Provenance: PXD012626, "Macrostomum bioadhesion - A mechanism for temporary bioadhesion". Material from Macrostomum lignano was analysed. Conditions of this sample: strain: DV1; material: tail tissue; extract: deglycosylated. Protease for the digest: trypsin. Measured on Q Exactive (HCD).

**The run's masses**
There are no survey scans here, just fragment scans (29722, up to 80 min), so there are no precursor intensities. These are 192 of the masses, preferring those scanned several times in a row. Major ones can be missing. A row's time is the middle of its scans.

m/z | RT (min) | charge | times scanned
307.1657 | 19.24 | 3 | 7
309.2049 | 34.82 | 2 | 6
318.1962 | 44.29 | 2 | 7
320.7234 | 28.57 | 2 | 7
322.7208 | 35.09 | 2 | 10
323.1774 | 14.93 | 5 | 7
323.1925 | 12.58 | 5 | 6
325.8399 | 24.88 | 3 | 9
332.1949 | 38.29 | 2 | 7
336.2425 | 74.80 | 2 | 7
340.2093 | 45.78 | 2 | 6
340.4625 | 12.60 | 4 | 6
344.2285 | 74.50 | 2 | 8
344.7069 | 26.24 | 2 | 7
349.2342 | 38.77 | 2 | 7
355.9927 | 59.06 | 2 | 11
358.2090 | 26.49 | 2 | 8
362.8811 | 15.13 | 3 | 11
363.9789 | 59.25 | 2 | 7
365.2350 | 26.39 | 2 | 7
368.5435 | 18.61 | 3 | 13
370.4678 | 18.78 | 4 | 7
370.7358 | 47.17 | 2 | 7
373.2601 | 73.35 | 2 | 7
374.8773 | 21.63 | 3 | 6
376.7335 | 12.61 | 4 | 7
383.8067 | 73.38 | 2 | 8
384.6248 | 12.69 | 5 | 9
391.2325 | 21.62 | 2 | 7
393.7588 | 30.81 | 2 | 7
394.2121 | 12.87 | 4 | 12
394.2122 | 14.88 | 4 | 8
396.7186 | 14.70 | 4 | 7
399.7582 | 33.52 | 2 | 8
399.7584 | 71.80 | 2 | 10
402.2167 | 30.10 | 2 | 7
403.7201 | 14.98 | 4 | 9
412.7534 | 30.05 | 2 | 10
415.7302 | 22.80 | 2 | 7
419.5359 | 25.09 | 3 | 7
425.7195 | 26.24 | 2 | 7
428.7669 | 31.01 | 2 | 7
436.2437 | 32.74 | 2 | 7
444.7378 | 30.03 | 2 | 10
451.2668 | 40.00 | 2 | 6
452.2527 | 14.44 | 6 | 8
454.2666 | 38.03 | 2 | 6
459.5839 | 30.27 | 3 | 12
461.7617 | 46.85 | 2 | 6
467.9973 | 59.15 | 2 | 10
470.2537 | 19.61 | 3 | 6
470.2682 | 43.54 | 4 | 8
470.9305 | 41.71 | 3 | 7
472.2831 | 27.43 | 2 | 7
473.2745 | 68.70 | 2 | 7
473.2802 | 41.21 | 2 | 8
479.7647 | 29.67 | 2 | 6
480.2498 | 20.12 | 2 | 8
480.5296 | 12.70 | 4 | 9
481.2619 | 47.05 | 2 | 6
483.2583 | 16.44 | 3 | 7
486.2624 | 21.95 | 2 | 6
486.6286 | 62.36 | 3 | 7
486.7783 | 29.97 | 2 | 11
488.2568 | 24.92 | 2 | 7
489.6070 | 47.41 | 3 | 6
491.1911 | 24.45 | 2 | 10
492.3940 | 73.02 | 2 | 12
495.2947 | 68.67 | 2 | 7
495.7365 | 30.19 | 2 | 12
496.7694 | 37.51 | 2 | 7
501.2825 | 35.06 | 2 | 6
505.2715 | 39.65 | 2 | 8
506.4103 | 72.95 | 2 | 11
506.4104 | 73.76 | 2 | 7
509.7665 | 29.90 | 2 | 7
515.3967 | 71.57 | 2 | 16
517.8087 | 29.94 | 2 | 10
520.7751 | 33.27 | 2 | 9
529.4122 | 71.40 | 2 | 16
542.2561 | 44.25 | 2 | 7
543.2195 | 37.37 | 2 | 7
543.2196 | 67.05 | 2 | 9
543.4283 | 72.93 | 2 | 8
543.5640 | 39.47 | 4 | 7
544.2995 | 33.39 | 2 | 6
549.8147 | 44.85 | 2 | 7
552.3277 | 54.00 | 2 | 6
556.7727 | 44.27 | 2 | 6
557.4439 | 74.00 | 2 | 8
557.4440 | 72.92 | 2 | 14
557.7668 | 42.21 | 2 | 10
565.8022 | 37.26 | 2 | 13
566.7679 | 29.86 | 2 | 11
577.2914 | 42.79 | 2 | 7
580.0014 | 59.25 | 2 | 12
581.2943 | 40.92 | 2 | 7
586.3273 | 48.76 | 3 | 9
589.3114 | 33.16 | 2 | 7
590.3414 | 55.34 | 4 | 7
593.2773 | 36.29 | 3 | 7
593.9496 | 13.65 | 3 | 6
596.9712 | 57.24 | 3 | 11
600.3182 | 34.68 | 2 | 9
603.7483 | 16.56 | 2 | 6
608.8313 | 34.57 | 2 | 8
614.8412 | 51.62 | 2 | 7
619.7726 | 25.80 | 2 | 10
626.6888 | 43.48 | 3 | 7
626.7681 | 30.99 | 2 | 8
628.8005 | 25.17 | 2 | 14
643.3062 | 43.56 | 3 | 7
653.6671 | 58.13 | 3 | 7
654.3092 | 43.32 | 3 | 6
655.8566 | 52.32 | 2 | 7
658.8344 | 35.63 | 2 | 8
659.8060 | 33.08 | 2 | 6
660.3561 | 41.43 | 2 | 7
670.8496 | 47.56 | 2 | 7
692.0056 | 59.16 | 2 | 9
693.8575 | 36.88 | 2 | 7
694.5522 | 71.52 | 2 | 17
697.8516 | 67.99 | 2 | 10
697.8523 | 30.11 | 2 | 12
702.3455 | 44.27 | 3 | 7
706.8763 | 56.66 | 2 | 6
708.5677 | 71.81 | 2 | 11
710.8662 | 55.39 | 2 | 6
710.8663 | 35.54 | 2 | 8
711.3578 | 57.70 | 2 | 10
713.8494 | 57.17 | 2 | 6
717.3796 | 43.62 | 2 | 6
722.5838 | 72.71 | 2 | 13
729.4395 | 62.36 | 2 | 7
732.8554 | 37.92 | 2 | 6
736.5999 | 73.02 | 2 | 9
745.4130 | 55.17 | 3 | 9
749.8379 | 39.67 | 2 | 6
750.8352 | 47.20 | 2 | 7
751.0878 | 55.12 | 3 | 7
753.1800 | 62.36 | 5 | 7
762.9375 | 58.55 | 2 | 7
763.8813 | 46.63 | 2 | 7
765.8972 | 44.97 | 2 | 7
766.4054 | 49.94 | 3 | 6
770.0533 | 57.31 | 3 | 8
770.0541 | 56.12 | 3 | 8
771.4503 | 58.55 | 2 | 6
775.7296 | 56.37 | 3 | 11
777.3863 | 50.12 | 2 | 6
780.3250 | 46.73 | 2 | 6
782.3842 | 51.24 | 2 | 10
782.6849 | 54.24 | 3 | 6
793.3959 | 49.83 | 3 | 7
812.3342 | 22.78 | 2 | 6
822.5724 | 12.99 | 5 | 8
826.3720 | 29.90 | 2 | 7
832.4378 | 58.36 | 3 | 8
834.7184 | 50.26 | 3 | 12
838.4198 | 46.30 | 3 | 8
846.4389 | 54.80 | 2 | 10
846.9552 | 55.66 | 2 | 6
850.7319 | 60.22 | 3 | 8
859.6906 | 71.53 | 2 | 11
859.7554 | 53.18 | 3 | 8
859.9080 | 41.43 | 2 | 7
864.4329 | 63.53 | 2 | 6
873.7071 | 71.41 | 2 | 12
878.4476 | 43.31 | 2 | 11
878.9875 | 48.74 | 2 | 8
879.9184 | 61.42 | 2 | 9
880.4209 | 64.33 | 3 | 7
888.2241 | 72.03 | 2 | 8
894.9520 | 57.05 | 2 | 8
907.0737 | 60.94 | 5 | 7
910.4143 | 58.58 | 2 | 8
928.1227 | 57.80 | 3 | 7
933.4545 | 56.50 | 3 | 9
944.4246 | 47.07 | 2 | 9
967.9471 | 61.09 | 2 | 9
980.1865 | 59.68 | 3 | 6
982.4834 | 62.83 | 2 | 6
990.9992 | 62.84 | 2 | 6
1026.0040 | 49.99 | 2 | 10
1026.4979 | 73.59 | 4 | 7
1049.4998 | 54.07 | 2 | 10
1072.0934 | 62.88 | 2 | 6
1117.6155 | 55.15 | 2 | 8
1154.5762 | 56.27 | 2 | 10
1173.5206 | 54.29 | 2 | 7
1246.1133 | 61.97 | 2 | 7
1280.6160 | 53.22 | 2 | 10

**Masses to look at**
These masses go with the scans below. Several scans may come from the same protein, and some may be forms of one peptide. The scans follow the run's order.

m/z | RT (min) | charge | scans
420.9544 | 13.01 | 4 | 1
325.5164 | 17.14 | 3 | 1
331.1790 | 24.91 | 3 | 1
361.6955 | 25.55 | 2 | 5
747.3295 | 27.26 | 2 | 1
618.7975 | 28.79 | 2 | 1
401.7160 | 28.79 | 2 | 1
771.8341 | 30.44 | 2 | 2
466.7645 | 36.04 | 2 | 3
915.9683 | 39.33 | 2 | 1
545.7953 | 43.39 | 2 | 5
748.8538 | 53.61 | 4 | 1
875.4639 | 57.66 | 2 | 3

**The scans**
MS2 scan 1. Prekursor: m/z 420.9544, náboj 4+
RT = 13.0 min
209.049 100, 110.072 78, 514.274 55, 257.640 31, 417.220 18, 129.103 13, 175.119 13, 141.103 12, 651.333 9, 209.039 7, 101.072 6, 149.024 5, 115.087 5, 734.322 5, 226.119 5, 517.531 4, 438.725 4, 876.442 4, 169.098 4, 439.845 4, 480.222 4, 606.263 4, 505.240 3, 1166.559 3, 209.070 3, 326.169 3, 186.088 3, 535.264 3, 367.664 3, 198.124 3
Sequence: APADHGQQPQHPGANR
Confidence: 90%
From: Uncharacterized protein (BOX15_Mlig005328g3, A0A267E761)
What each peak is: 101.072 [immonium Q]; 110.072 [immonium H]; 141.103 [a2+]; 169.098 [b2+]; 175.119 [y1+]; 186.088 [internal-GQ]; 198.124 [internal-QP-CO]; 226.119 [internal-QP]; 257.640 [y5++]; 326.169 [y6++]; 417.220 [y4+]; 438.725 [y8++]; 514.274 [y5+]; 606.263 [internal-PADHGQ]; 651.333 [y6+]; 876.442 [y8+]

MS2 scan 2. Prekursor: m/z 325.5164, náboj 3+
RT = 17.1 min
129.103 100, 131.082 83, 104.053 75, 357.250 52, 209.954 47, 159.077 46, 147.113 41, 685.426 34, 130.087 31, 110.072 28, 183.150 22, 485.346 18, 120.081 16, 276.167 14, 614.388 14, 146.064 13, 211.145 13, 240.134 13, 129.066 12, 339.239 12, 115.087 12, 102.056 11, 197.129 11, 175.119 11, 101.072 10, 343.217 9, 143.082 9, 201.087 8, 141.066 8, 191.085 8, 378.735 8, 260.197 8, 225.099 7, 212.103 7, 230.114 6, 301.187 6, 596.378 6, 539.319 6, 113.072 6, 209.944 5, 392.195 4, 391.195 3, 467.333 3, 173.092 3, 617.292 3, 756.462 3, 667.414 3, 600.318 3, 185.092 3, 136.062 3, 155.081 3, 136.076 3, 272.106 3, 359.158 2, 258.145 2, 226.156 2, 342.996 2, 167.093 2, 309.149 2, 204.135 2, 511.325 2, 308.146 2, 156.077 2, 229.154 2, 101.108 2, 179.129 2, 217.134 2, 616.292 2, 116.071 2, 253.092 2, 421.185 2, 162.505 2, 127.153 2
Sequence: MSAAEKPIK
Confidence: 99%
From: protein-glutamine gamma-glutamyltransferase (BOX15_Mlig028449g3, A0A267EST1)
What each peak is: 101.108 [immonium K]; 102.056 [immonium E]; 104.053 [immonium M]; 129.103 [y1-H2O+]; 130.087 [y1-NH3+]; 147.113 [y1+]; 179.129 [y3++]; 191.085 [a2+]; 212.103 [internal-SAA-H2O]; 230.114 [internal-SAA]; 260.197 [y2+]; 272.106 [b3-H2O+]; 339.239 [y3-H2O+]; 343.217 [y6++]; 357.250 [y3+]; 359.158 [internal-SAAE]; 378.735 [y7++]; 467.333 [y4-H2O+]; 485.346 [y4+]; 596.378 [y5-H2O+]; 614.388 [y5+]; 667.414 [y6-H2O+]; 685.426 [y6+]; 756.462 [y7+]

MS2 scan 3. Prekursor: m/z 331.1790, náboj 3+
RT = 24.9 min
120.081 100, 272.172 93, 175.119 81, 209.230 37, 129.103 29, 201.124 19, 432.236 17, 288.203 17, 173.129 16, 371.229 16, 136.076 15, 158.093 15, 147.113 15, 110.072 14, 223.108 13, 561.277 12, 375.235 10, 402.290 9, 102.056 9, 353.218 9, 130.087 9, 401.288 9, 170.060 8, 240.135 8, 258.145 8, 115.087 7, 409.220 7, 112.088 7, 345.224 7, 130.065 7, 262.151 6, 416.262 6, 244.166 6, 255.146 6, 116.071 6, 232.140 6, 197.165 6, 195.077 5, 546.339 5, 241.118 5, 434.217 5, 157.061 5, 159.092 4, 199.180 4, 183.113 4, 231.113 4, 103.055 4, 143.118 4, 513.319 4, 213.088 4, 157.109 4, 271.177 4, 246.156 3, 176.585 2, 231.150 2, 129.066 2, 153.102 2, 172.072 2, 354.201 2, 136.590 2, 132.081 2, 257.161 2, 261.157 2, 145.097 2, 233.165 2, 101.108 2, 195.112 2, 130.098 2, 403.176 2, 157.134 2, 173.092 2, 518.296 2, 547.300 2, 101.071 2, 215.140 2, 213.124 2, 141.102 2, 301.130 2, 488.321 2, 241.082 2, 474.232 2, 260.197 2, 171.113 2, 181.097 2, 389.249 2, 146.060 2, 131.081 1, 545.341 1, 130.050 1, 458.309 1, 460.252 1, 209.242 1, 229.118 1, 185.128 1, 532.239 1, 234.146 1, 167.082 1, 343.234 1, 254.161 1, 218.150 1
Sequence: KEIFSDPR
Confidence: 98%
From: protein-glutamine gamma-glutamyltransferase (BOX15_Mlig028449g3, A0A267EST1)
What each peak is: 101.108 [a1+]; 102.056 [immonium E]; 112.088 [immonium R-NH3]; 120.081 [immonium F]; 136.590 [y2++]; 157.109 [y1-H2O+]; 158.093 [y1-NH3+]; 175.119 [y1+]; 213.088 [internal-DP]; 240.135 [b2-H2O+]; 241.118 [b2-NH3+]; 254.161 [y2-H2O+]; 255.146 [y2-NH3+]; 258.145 [b2+]; 272.172 [y2+]; 343.234 [a3+]; 353.218 [b3-H2O+]; 354.201 [b3-NH3+]; 371.229 [b3+]; 474.232 [y4+]; 518.296 [b4+]

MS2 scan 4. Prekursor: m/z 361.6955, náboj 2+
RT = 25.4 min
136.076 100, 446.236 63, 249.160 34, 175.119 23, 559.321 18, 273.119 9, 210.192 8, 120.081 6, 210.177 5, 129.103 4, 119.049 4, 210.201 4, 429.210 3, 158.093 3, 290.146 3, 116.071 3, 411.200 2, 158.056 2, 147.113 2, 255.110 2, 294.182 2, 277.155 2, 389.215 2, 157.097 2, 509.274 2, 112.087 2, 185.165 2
Sequence: GGVASGFK
Confidence: 70%
From: Gelsolin (GSN, Q3SX14, Bos taurus), a common contaminant, if the peptide is right
What each peak is: 120.081 [immonium F]; 129.103 [y1-H2O+]; 147.113 [y1+]; 277.155 [y2-NH3+]; 294.182 [y2+]; 411.200 [b6-H2O+]; 429.210 [b6+]; 509.274 [y5+]

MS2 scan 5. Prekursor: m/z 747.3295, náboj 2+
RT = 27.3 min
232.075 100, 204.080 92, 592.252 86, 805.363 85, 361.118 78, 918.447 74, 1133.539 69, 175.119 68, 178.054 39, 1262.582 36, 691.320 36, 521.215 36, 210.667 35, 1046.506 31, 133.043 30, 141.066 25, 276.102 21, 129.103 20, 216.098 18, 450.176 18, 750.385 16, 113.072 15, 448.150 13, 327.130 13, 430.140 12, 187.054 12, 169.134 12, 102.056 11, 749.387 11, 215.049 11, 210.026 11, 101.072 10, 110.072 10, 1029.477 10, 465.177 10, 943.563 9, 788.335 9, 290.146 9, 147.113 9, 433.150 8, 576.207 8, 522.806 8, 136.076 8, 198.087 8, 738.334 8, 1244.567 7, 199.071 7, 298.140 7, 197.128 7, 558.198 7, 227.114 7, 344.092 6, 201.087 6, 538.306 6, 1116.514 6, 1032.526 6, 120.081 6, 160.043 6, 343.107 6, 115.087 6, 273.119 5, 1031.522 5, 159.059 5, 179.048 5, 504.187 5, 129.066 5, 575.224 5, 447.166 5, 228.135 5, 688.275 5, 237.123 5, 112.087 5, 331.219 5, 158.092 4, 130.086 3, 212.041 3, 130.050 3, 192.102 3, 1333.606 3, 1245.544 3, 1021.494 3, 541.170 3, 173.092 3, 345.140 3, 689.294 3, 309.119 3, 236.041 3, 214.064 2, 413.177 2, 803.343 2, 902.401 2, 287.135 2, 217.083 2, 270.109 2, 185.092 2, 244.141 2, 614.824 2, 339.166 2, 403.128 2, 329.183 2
Sequence: C[Carbamidomethyl]AESQLNVAAC[Carbamidomethyl]DR
Confidence: 99%
From: protein-glutamine gamma-glutamyltransferase (BOX15_Mlig028449g3, A0A267EST1)
What each peak is: 101.072 [immonium Q]; 102.056 [immonium E]; 112.087 [immonium R-NH3]; 133.043 [a1+]; 158.092 [y1-NH3+]; 173.092 [internal-AE-CO]; 175.119 [y1+]; 198.087 [internal-SQ-H2O]; 199.071 [internal-ES-H2O]; 201.087 [internal-AE]; 204.080 [a2+]; 214.064 [b2-H2O+]; 216.098 [internal-SQ]; 217.083 [internal-ES]; 228.135 [internal-LN]; 232.075 [b2+]; 273.119 [y2-NH3+]; 290.146 [y2+]; 327.130 [internal-ESQ-H2O]; 329.183 [internal-SQL]; 343.107 [b3-H2O+]; 345.140 [internal-ESQ]; 361.118 [b3+]; 430.140 [b4-H2O+]; 433.150 [y3-NH3+]; 448.150 [b4+]; 450.176 [y3+]; 504.187 [y4-NH3+]; 521.215 [y4+]; 558.198 [b5-H2O+]; 575.224 [y5-NH3+]; 576.207 [b5+]; 592.252 [y5+]; 689.294 [b6+]; 691.320 [y6+]; 788.335 [y7-NH3+]; 803.343 [b7+]; 805.363 [y7+]; 902.401 [b8+]; 918.447 [y8+]; 1029.477 [y9-NH3+]; 1046.506 [y9+]; 1116.514 [y10-NH3+]; 1133.539 [y10+]; 1244.567 [y11-H2O+]; 1245.544 [y11-NH3+]; 1262.582 [y11+]; 1333.606 [y12+]

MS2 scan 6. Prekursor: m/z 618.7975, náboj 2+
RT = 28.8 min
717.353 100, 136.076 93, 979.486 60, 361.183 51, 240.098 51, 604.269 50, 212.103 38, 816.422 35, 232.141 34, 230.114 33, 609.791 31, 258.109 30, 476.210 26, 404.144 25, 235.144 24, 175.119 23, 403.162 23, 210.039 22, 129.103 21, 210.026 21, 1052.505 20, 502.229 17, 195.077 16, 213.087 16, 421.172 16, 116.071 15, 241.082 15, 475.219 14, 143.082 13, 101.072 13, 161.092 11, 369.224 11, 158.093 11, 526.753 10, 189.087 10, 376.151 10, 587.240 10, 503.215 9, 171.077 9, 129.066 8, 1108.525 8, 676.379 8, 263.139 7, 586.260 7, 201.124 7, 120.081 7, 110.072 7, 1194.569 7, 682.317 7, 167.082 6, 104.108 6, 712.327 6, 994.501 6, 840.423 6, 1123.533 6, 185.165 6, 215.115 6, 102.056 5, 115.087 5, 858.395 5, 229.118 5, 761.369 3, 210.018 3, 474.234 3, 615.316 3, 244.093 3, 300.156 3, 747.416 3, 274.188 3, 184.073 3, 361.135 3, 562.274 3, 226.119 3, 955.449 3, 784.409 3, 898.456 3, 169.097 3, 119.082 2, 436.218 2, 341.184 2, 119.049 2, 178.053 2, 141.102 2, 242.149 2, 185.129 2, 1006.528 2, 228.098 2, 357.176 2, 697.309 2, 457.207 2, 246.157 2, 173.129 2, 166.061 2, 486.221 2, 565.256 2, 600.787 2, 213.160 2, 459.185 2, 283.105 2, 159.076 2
Sequence: QEYVLQDEGR
Confidence: 99%
From: protein-glutamine gamma-glutamyltransferase (BOX15_Mlig028449g3, A0A267EST1)
What each peak is: 101.072 [a1+]; 102.056 [immonium E]; 136.076 [immonium Y]; 158.093 [y1-NH3+]; 175.119 [y1+]; 185.165 [internal-VL-CO]; 213.160 [internal-VL]; 215.115 [y2-NH3+]; 230.114 [a2+]; 232.141 [y2+]; 235.144 [internal-YV-CO]; 240.098 [b2-H2O+]; 241.082 [b2-NH3+]; 242.149 [internal-LQ]; 244.093 [internal-QD]; 258.109 [b2+]; 263.139 [internal-YV]; 357.176 [internal-LQD]; 361.183 [y3+]; 403.162 [b3-H2O+]; 404.144 [b3-NH3+]; 421.172 [b3+]; 459.185 [y4-NH3+]; 476.210 [y4+]; 486.221 [internal-LQDE]; 502.229 [b4-H2O+]; 503.215 [b4-NH3+]; 586.260 [y5-H2O+]; 587.240 [y5-NH3+]; 604.269 [y5+]; 609.791 [precursor-H2O++]; 615.316 [b5-H2O+]; 717.353 [y6+]; 816.422 [y7+]; 858.395 [b7-H2O+]; 979.486 [y8+]; 1108.525 [y9+]

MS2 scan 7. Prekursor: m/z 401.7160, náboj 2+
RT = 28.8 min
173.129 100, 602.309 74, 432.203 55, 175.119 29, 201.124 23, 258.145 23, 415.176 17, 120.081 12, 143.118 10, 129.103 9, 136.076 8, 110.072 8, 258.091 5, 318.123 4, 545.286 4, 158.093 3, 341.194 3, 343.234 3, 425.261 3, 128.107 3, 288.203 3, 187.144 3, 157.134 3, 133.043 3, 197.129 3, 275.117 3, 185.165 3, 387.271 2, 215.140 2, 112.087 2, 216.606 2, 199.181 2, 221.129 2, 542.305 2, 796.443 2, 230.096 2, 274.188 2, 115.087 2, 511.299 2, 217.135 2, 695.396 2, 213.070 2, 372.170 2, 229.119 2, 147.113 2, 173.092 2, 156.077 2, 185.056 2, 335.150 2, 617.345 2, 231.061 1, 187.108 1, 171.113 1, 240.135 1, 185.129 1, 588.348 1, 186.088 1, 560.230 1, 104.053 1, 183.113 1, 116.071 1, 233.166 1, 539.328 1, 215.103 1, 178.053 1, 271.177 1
Sequence: SLGIPC[Carbamidomethyl]R
Confidence: 98%
From: protein-glutamine gamma-glutamyltransferase (BOX15_Mlig028449g3, A0A267EST1)
What each peak is: 112.087 [immonium R-NH3]; 133.043 [immonium C(cam)]; 143.118 [internal-LG-CO]; 158.093 [y1-NH3+]; 171.113 [internal-LG]; 173.129 [a2+]; 175.119 [y1+]; 183.113 [b2-H2O+]; 201.124 [b2+]; 230.096 [internal-PC[Carbamidomethyl]-CO]; 240.135 [b3-H2O+]; 258.091 [internal-PC[Carbamidomethyl]]; 258.145 [b3+]; 318.123 [y2-NH3+]; 335.150 [y2+]; 415.176 [y3-NH3+]; 432.203 [y3+]; 545.286 [y4+]; 602.309 [y5+]

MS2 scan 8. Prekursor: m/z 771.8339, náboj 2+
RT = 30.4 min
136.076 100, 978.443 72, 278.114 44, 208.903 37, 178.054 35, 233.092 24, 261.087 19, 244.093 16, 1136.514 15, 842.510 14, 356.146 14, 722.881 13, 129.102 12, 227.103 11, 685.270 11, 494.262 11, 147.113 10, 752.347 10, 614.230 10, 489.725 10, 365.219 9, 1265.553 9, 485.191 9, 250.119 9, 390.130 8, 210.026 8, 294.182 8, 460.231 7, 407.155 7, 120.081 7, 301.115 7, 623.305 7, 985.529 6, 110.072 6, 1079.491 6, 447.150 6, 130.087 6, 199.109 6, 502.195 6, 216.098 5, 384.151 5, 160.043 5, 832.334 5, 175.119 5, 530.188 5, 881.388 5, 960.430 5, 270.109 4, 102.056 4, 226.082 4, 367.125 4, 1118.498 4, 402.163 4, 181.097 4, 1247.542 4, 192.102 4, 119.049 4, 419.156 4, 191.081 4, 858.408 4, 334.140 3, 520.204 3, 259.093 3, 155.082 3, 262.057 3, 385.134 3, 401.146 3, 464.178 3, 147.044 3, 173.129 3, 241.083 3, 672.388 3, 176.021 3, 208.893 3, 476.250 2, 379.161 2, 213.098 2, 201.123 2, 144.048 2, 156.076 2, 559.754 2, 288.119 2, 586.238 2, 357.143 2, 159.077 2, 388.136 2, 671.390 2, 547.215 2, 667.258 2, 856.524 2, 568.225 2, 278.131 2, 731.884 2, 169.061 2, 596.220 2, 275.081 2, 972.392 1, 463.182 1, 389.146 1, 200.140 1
Sequence: YNEGTPEEEEAFK
Confidence: 99%
From: protein-glutamine gamma-glutamyltransferase (BOX15_Mlig028449g3, A0A267EST1)
What each peak is: 102.056 [immonium E]; 120.081 [immonium F]; 129.102 [y1-H2O+]; 130.087 [y1-NH3+]; 136.076 [immonium Y]; 147.113 [y1+]; 159.077 [internal-GT]; 181.097 [internal-TP-H2O]; 199.109 [internal-TP]; 216.098 [internal-NE-CO]; 226.082 [internal-NE-H2O]; 227.103 [internal-PE]; 241.083 [internal-EE-H2O]; 244.093 [internal-NE]; 250.119 [a2+]; 259.093 [internal-EE]; 261.087 [b2-NH3+]; 270.109 [internal-EGT-H2O]; 278.114 [b2+]; 288.119 [internal-EGT]; 294.182 [y2+]; 301.115 [internal-NEG]; 356.146 [internal-PEE]; 365.219 [y3+]; 379.161 [a3+]; 388.136 [internal-EEE]; 389.146 [b3-H2O+]; 390.130 [b3-NH3+]; 402.163 [internal-NEGT]; 407.155 [b3+]; 447.150 [b4-NH3+]; 464.178 [b4+]; 476.250 [y4-H2O+]; 485.191 [internal-PEEE]; 489.725 [y8++]; 494.262 [y4+]; 547.215 [b5-H2O+]; 559.754 [y10-H2O++]; 614.230 [internal-PEEEE]; 623.305 [y5+]; 685.270 [internal-PEEEEA]; 752.347 [y6+]; 881.388 [y7+]; 960.430 [y8-H2O+]; 978.443 [y8+]; 1079.491 [y9+]; 1118.498 [y10-H2O+]; 1136.514 [y10+]; 1247.542 [y11-H2O+]; 1265.553 [y11+]

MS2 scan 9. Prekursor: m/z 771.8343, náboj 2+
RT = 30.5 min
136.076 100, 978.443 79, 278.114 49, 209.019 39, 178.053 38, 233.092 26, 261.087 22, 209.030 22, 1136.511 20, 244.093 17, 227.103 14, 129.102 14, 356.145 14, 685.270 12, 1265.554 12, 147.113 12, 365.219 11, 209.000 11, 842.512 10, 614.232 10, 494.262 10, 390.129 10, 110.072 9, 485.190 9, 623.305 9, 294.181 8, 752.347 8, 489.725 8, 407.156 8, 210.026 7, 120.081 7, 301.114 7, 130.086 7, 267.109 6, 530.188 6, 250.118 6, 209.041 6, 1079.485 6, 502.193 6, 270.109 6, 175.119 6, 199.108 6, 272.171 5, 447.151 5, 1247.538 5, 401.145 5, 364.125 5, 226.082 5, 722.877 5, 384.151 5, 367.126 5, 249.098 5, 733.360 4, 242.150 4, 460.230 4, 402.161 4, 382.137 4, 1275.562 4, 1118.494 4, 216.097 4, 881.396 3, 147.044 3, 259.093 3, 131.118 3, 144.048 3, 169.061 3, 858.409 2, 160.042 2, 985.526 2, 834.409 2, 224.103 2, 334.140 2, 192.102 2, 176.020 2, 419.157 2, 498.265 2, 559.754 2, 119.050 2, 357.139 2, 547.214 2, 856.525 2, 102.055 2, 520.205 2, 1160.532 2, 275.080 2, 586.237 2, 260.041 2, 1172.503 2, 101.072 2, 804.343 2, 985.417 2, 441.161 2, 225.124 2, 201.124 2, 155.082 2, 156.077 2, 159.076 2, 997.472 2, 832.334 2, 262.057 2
Same precursor as scan 8 and at about the same time. Recurring here: that scan's y5+, y6+, y7+, y8+, y8++, y9+, y10+ and y11+.
Sequence: YNEGTPEEEEAFK
Confidence: 99%
From: protein-glutamine gamma-glutamyltransferase (BOX15_Mlig028449g3, A0A267EST1)
What each peak is: 102.055 [immonium E]; 120.081 [immonium F]; 129.102 [y1-H2O+]; 130.086 [y1-NH3+]; 136.076 [immonium Y]; 147.113 [y1+]; 159.076 [internal-GT]; 199.108 [internal-TP]; 216.097 [internal-NE-CO]; 226.082 [internal-NE-H2O]; 227.103 [internal-PE]; 244.093 [internal-NE]; 250.118 [a2+]; 259.093 [internal-EE]; 261.087 [b2-NH3+]; 278.114 [b2+]; 294.181 [y2+]; 301.114 [internal-NEG]; 356.145 [internal-PEE]; 365.219 [y3+]; 390.129 [b3-NH3+]; 402.161 [internal-NEGT]; 407.156 [b3+]; 447.151 [b4-NH3+]; 485.190 [internal-PEEE]; 489.725 [y8++]; 494.262 [y4+]; 547.214 [b5-H2O+]; 559.754 [y10-H2O++]; 614.232 [internal-PEEEE]; 623.305 [y5+]; 685.270 [internal-PEEEEA]; 752.347 [y6+]; 881.396 [y7+]; 978.443 [y8+]; 1079.485 [y9+]; 1118.494 [y10-H2O+]; 1136.511 [y10+]; 1247.538 [y11-H2O+]; 1265.554 [y11+]

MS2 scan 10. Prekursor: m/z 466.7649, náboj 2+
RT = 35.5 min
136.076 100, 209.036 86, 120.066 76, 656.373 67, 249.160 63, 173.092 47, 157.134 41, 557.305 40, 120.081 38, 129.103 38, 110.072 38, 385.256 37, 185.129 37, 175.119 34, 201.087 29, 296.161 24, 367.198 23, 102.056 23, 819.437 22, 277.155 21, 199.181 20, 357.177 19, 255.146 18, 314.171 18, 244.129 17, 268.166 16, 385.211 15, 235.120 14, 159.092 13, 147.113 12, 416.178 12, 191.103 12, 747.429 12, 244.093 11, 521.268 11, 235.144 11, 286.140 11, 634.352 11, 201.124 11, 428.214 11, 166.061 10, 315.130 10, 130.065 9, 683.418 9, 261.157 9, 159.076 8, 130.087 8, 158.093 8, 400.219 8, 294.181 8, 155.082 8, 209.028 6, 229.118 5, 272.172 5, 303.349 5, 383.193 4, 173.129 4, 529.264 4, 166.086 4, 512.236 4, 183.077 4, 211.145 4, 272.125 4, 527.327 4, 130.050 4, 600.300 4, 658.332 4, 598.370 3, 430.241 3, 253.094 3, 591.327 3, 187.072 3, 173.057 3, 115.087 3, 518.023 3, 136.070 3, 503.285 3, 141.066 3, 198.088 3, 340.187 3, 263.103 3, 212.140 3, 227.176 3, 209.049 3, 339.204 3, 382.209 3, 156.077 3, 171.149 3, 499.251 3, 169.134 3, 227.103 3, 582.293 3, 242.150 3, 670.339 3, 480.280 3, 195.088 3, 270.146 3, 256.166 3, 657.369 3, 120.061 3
Sequence: IYVGDLPR
Confidence: 90%
From: CCHC-type domain-containing protein (A0A1I8FHL6)
What each peak is: 136.076 [immonium Y]; 158.093 [y1-NH3+]; 175.119 [y1+]; 249.160 [a2+]; 255.146 [y2-NH3+]; 272.125 [internal-VGD]; 272.172 [y2+]; 277.155 [b2+]; 286.140 [internal-GDL]; 383.193 [internal-GDLP]; 385.211 [internal-VGDL]; 385.256 [y3+]; 557.305 [y5+]; 656.373 [y6+]; 819.437 [y7+]

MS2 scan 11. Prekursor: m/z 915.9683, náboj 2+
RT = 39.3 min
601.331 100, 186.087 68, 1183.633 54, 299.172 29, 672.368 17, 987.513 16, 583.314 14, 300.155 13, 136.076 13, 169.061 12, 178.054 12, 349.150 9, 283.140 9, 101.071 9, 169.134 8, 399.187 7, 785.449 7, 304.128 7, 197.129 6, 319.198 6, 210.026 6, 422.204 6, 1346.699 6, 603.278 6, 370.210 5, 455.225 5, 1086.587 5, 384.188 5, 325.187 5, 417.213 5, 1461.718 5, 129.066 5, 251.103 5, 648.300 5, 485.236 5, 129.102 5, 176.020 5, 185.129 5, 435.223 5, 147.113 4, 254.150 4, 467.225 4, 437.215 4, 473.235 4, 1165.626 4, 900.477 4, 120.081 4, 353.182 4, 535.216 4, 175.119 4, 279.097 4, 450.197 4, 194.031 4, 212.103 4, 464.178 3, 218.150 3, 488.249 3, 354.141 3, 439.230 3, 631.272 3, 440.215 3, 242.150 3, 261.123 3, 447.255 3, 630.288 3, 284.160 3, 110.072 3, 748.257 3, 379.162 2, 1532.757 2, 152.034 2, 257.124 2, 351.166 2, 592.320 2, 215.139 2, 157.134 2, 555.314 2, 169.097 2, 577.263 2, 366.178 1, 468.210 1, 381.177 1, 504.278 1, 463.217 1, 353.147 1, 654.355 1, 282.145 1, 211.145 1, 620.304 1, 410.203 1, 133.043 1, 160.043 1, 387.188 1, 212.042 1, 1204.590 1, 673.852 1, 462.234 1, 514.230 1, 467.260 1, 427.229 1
Sequence: GQLADYPVSDLAPGQTAK
Confidence: 99%
From: protein-glutamine gamma-glutamyltransferase (BOX15_Mlig028449g3, A0A267EST1)
What each peak is: 101.071 [immonium Q]; 129.102 [y1-H2O+]; 136.076 [immonium Y]; 147.113 [y1+]; 157.134 [internal-LA-CO]; 169.061 [b2-NH3+]; 169.097 [internal-AP]; 169.134 [internal-PV-CO]; 185.129 [internal-LA]; 186.087 [b2+]; 197.129 [internal-PV]; 218.150 [y2+]; 242.150 [internal-QL]; 251.103 [internal-DY-CO]; 261.123 [internal-YP]; 279.097 [internal-DY]; 282.145 [b3-NH3+]; 283.140 [internal-PGQ]; 284.160 [internal-PVS]; 299.172 [b3+]; 300.155 [internal-LAD]; 319.198 [y3+]; 353.182 [b4-NH3+]; 370.210 [b4+]; 384.188 [internal-PGQT]; 387.188 [internal-SDLA]; 399.187 [internal-PVSD]; 447.255 [y4+]; 455.225 [internal-PGQTA]; 463.217 [internal-LADY]; 467.225 [b5-H2O+]; 468.210 [b5-NH3+]; 485.236 [b5+]; 504.278 [y5+]; 583.314 [y6-H2O+]; 592.320 [y12++]; 601.331 [y6+]; 620.304 [a6+]; 630.288 [b6-H2O+]; 631.272 [b6-NH3+]; 648.300 [b6+]; 654.355 [y7-H2O+]; 672.368 [y7+]; 673.852 [y13++]; 785.449 [y8+]; 900.477 [y9+]; 987.513 [y10+]; 1086.587 [y11+]; 1165.626 [y12-H2O+]; 1183.633 [y12+]; 1346.699 [y13+]; 1461.718 [y14+]; 1532.757 [y15+]

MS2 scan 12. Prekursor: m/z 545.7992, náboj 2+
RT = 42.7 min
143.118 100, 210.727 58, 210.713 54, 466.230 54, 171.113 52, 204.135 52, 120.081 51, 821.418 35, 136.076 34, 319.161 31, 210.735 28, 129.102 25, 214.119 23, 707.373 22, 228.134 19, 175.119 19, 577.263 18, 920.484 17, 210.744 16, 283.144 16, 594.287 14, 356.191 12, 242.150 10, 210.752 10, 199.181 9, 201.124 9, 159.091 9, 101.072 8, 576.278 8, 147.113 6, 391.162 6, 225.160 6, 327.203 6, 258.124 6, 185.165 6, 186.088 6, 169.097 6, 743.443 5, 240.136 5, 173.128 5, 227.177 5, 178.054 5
Sequence: GLVNLQFDGK
Confidence: 99%
From: protein-glutamine gamma-glutamyltransferase (BOX15_Mlig028449g3, A0A267EST1)
What each peak is: 101.072 [immonium Q]; 120.081 [immonium F]; 129.102 [y1-H2O+]; 143.118 [a2+]; 147.113 [y1+]; 171.113 [b2+]; 204.135 [y2+]; 214.119 [internal-VN]; 228.134 [internal-NL]; 242.150 [internal-LQ]; 319.161 [y3+]; 327.203 [internal-LVN]; 356.191 [internal-NLQ]; 391.162 [internal-QFD]; 466.230 [y4+]; 576.278 [y5-H2O+]; 577.263 [y5-NH3+]; 594.287 [y5+]; 707.373 [y6+]; 821.418 [y7+]; 920.484 [y8+]

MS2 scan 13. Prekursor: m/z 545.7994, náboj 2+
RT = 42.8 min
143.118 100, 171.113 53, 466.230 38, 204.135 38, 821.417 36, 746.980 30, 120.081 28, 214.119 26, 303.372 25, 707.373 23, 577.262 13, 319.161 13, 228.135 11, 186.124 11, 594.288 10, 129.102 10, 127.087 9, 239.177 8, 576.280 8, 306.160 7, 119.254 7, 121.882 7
The same precursor as scan 12 and at about the same time. The peaks in common include that scan's b2+, y2+, y3+, y4+, y5+, y6+ and y7+.
Sequence: GLVNLQFDGK
Confidence: 99%
From: protein-glutamine gamma-glutamyltransferase (BOX15_Mlig028449g3, A0A267EST1)
What each peak is: 120.081 [immonium F]; 129.102 [y1-H2O+]; 143.118 [a2+]; 171.113 [b2+]; 186.124 [y2-H2O+]; 204.135 [y2+]; 214.119 [internal-VN]; 228.135 [internal-NL]; 319.161 [y3+]; 466.230 [y4+]; 576.280 [y5-H2O+]; 577.262 [y5-NH3+]; 594.288 [y5+]; 707.373 [y6+]; 821.417 [y7+]

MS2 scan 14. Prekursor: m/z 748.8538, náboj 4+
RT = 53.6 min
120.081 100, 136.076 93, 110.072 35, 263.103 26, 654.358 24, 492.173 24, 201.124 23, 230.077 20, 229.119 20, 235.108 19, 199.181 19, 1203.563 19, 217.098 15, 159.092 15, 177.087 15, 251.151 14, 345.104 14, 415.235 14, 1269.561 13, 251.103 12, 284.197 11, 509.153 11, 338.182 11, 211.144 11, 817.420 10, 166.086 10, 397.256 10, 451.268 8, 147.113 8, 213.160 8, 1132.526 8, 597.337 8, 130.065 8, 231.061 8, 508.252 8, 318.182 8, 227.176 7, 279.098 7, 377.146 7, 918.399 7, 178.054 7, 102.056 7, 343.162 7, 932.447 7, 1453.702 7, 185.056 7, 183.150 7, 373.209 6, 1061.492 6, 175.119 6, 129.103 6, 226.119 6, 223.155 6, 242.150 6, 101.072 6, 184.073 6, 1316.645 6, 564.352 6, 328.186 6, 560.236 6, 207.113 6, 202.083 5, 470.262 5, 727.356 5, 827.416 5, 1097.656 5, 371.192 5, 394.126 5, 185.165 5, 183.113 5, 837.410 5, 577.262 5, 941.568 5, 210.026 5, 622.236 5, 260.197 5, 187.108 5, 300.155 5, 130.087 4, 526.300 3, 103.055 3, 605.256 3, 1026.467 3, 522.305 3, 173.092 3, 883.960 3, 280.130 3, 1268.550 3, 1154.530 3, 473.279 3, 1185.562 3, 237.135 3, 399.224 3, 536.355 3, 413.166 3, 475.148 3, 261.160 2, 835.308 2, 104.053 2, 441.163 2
Sequence: FDNDIDDYDLLTVHLAAEDYGAEHLK
Confidence: 99%
From: protein-glutamine gamma-glutamyltransferase (BOX15_Mlig028449g3, A0A267EST1)
What each peak is: 102.056 [immonium E]; 110.072 [immonium H]; 120.081 [immonium F]; 129.103 [y1-H2O+]; 130.087 [y1-NH3+]; 136.076 [immonium Y]; 147.113 [y1+]; 183.113 [internal-TV-H2O]; 199.181 [internal-LL-CO]; 201.124 [internal-TV]; 202.083 [internal-DN-CO]; 223.155 [internal-HL-CO]; 227.176 [internal-LL]; 229.119 [internal-DI]; 230.077 [internal-DN]; 231.061 [internal-DD]; 235.108 [a2+]; 237.135 [internal-VH]; 251.103 [internal-DY-CO]; 251.151 [internal-HL]; 260.197 [y2+]; 263.103 [b2+]; 279.098 [internal-DY]; 338.182 [internal-TVH]; 343.162 [internal-NDI]; 345.104 [internal-DND]; 377.146 [b3+]; 394.126 [internal-DDY]; 397.256 [y3+]; 451.268 [internal-LTVH]; 475.148 [b4-NH3+]; 492.173 [b4+]; 509.153 [internal-DDYD]; 526.300 [y4+]; 577.262 [a5+]; 597.337 [y5+]; 605.256 [b5+]; 654.358 [y6+]; 727.356 [y13++]; 817.420 [y7+]; 827.416 [y15++]; 835.308 [b7+]; 883.960 [y16++]; 932.447 [y8+]; 1061.492 [y9+]; 1132.526 [y10+]; 1185.562 [y11-H2O+]; 1203.563 [y11+]; 1316.645 [y12+]; 1453.702 [y13+]

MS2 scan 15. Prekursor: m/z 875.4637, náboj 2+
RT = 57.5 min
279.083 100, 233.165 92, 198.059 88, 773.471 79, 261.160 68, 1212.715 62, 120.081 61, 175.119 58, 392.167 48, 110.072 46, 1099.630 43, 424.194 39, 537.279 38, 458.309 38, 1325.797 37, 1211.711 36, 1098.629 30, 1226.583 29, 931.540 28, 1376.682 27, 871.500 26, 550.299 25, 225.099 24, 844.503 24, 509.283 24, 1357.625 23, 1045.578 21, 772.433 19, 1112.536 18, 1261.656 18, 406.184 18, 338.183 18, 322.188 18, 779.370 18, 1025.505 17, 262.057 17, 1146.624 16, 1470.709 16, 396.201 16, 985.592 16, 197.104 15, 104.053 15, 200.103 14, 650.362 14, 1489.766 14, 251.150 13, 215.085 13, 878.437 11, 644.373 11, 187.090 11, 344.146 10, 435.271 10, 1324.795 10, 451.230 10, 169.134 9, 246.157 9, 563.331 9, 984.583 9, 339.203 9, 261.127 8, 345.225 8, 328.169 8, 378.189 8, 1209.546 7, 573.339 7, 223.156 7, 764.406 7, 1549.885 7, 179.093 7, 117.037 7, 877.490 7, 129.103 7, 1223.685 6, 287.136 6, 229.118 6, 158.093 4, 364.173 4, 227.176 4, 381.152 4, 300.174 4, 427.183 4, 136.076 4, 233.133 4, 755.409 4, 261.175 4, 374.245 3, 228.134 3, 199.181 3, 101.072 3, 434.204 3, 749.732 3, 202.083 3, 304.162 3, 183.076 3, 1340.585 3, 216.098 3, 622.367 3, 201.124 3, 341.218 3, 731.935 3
Sequence: FLLDDTNSAPIQIFR
Confidence: 99%
From: protein-glutamine gamma-glutamyltransferase (BOX15_Mlig028449g3, A0A267EST1)
What each peak is: 101.072 [immonium Q]; 120.081 [immonium F]; 158.093 [y1-NH3+]; 175.119 [y1+]; 233.165 [a2+]; 261.160 [b2+]; 322.188 [y2+]; 339.203 [internal-PIQ]; 344.146 [internal-LDD]; 374.245 [b3+]; 435.271 [y3+]; 563.331 [y4+]; 773.471 [y6+]; 844.503 [y7+]; 931.540 [y8+]; 1045.578 [y9+]; 1146.624 [y10+]; 1261.656 [y11+]; 1376.682 [y12+]; 1489.766 [y13+]
Apparently also in the isolation window: M[Oxidation]MIMNSFVNDVFER (2+, m/z 874.90): 279.083 [b2+]; 304.162 [y2+]; 392.167 [b3+]; 451.230 [y3+]; 550.299 [y4+]; 779.370 [y6+]; 878.437 [y7+]; 1025.505 [y8+]; 1112.536 [y9+]; 1226.583 [y10+]; 1357.625 [y11+]; 1470.709 [y12+]

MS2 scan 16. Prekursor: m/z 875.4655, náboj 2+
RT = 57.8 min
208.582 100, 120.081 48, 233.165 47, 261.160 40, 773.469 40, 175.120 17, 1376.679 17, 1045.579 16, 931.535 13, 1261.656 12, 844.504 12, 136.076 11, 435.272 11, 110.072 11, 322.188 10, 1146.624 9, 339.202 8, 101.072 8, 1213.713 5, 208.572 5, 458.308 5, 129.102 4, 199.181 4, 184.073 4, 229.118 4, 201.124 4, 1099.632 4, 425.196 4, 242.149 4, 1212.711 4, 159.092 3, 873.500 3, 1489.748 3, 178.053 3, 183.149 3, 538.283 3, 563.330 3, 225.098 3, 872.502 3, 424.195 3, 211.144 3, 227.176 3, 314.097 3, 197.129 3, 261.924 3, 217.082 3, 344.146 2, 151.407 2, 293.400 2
Same precursor as scan 15 and at about the same time. Recurring here: scan 15's y4+, y6+, y7+, y8+, y9+, y10+, y11+ and y12+.
Sequence: FLLDDTNSAPIQIFR
Confidence: 99%
From: protein-glutamine gamma-glutamyltransferase (BOX15_Mlig028449g3, A0A267EST1)
What each peak is: 101.072 [immonium Q]; 120.081 [immonium F]; 175.120 [y1+]; 183.149 [internal-PI-CO]; 199.181 [internal-LL-CO]; 201.124 [internal-LD-CO]; 211.144 [internal-PI]; 217.082 [internal-DT]; 227.176 [internal-LL]; 229.118 [internal-LD]; 233.165 [a2+]; 242.149 [internal-IQ]; 261.160 [b2+]; 322.188 [y2+]; 339.202 [internal-PIQ]; 344.146 [internal-LDD]; 435.272 [y3+]; 563.330 [y4+]; 773.469 [y6+]; 844.504 [y7+]; 931.535 [y8+]; 1045.579 [y9+]; 1146.624 [y10+]; 1261.656 [y11+]; 1376.679 [y12+]

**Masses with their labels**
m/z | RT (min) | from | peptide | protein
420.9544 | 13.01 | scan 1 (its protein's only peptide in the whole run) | APADHGQQPQHPGANR | Uncharacterized protein (A0A267E761) (rests on one peptide)
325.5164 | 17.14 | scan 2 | MSAAEKPIK | protein-glutamine gamma-glutamyltransferase (A0A267EST1)
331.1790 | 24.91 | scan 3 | KEIFSDPR | protein-glutamine gamma-glutamyltransferase (A0A267EST1)
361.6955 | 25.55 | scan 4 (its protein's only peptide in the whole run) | GGVASGFK (uncertain) | GSN of Bos taurus, a contaminant, if the peptide is right (rests on one peptide)
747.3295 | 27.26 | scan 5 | C[Carbamidomethyl]AESQLNVAAC[Carbamidomethyl]DR | protein-glutamine gamma-glutamyltransferase (A0A267EST1)
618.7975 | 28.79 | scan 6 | QEYVLQDEGR | protein-glutamine gamma-glutamyltransferase (A0A267EST1)
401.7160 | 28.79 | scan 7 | SLGIPC[Carbamidomethyl]R | protein-glutamine gamma-glutamyltransferase (A0A267EST1)
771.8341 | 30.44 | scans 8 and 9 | YNEGTPEEEEAFK | protein-glutamine gamma-glutamyltransferase (A0A267EST1)
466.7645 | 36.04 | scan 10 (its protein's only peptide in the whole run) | IYVGDLPR | CCHC-type domain-containing protein (A0A1I8FHL6) (rests on one peptide)
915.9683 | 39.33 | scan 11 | GQLADYPVSDLAPGQTAK | protein-glutamine gamma-glutamyltransferase (A0A267EST1)
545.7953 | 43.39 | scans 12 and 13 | GLVNLQFDGK | protein-glutamine gamma-glutamyltransferase (A0A267EST1)
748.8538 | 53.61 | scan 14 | FDNDIDDYDLLTVHLAAEDYGAEHLK | protein-glutamine gamma-glutamyltransferase (A0A267EST1)
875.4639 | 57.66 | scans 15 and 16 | FLLDDTNSAPIQIFR | protein-glutamine gamma-glutamyltransferase (A0A267EST1)

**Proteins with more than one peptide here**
- Scans 2, 3, 5, 6, 7, 8, 9, 11, 12, 13, 14, 15 and 16: 10 peptides of protein-glutamine gamma-glutamyltransferase (BOX15_Mlig028449g3, A0A267EST1). These scans cover residues 5-13, 56-81, 93-107, 177-186, 302-308, 397-406, 428-435, 460-485 and 652-669 of its 722 residues.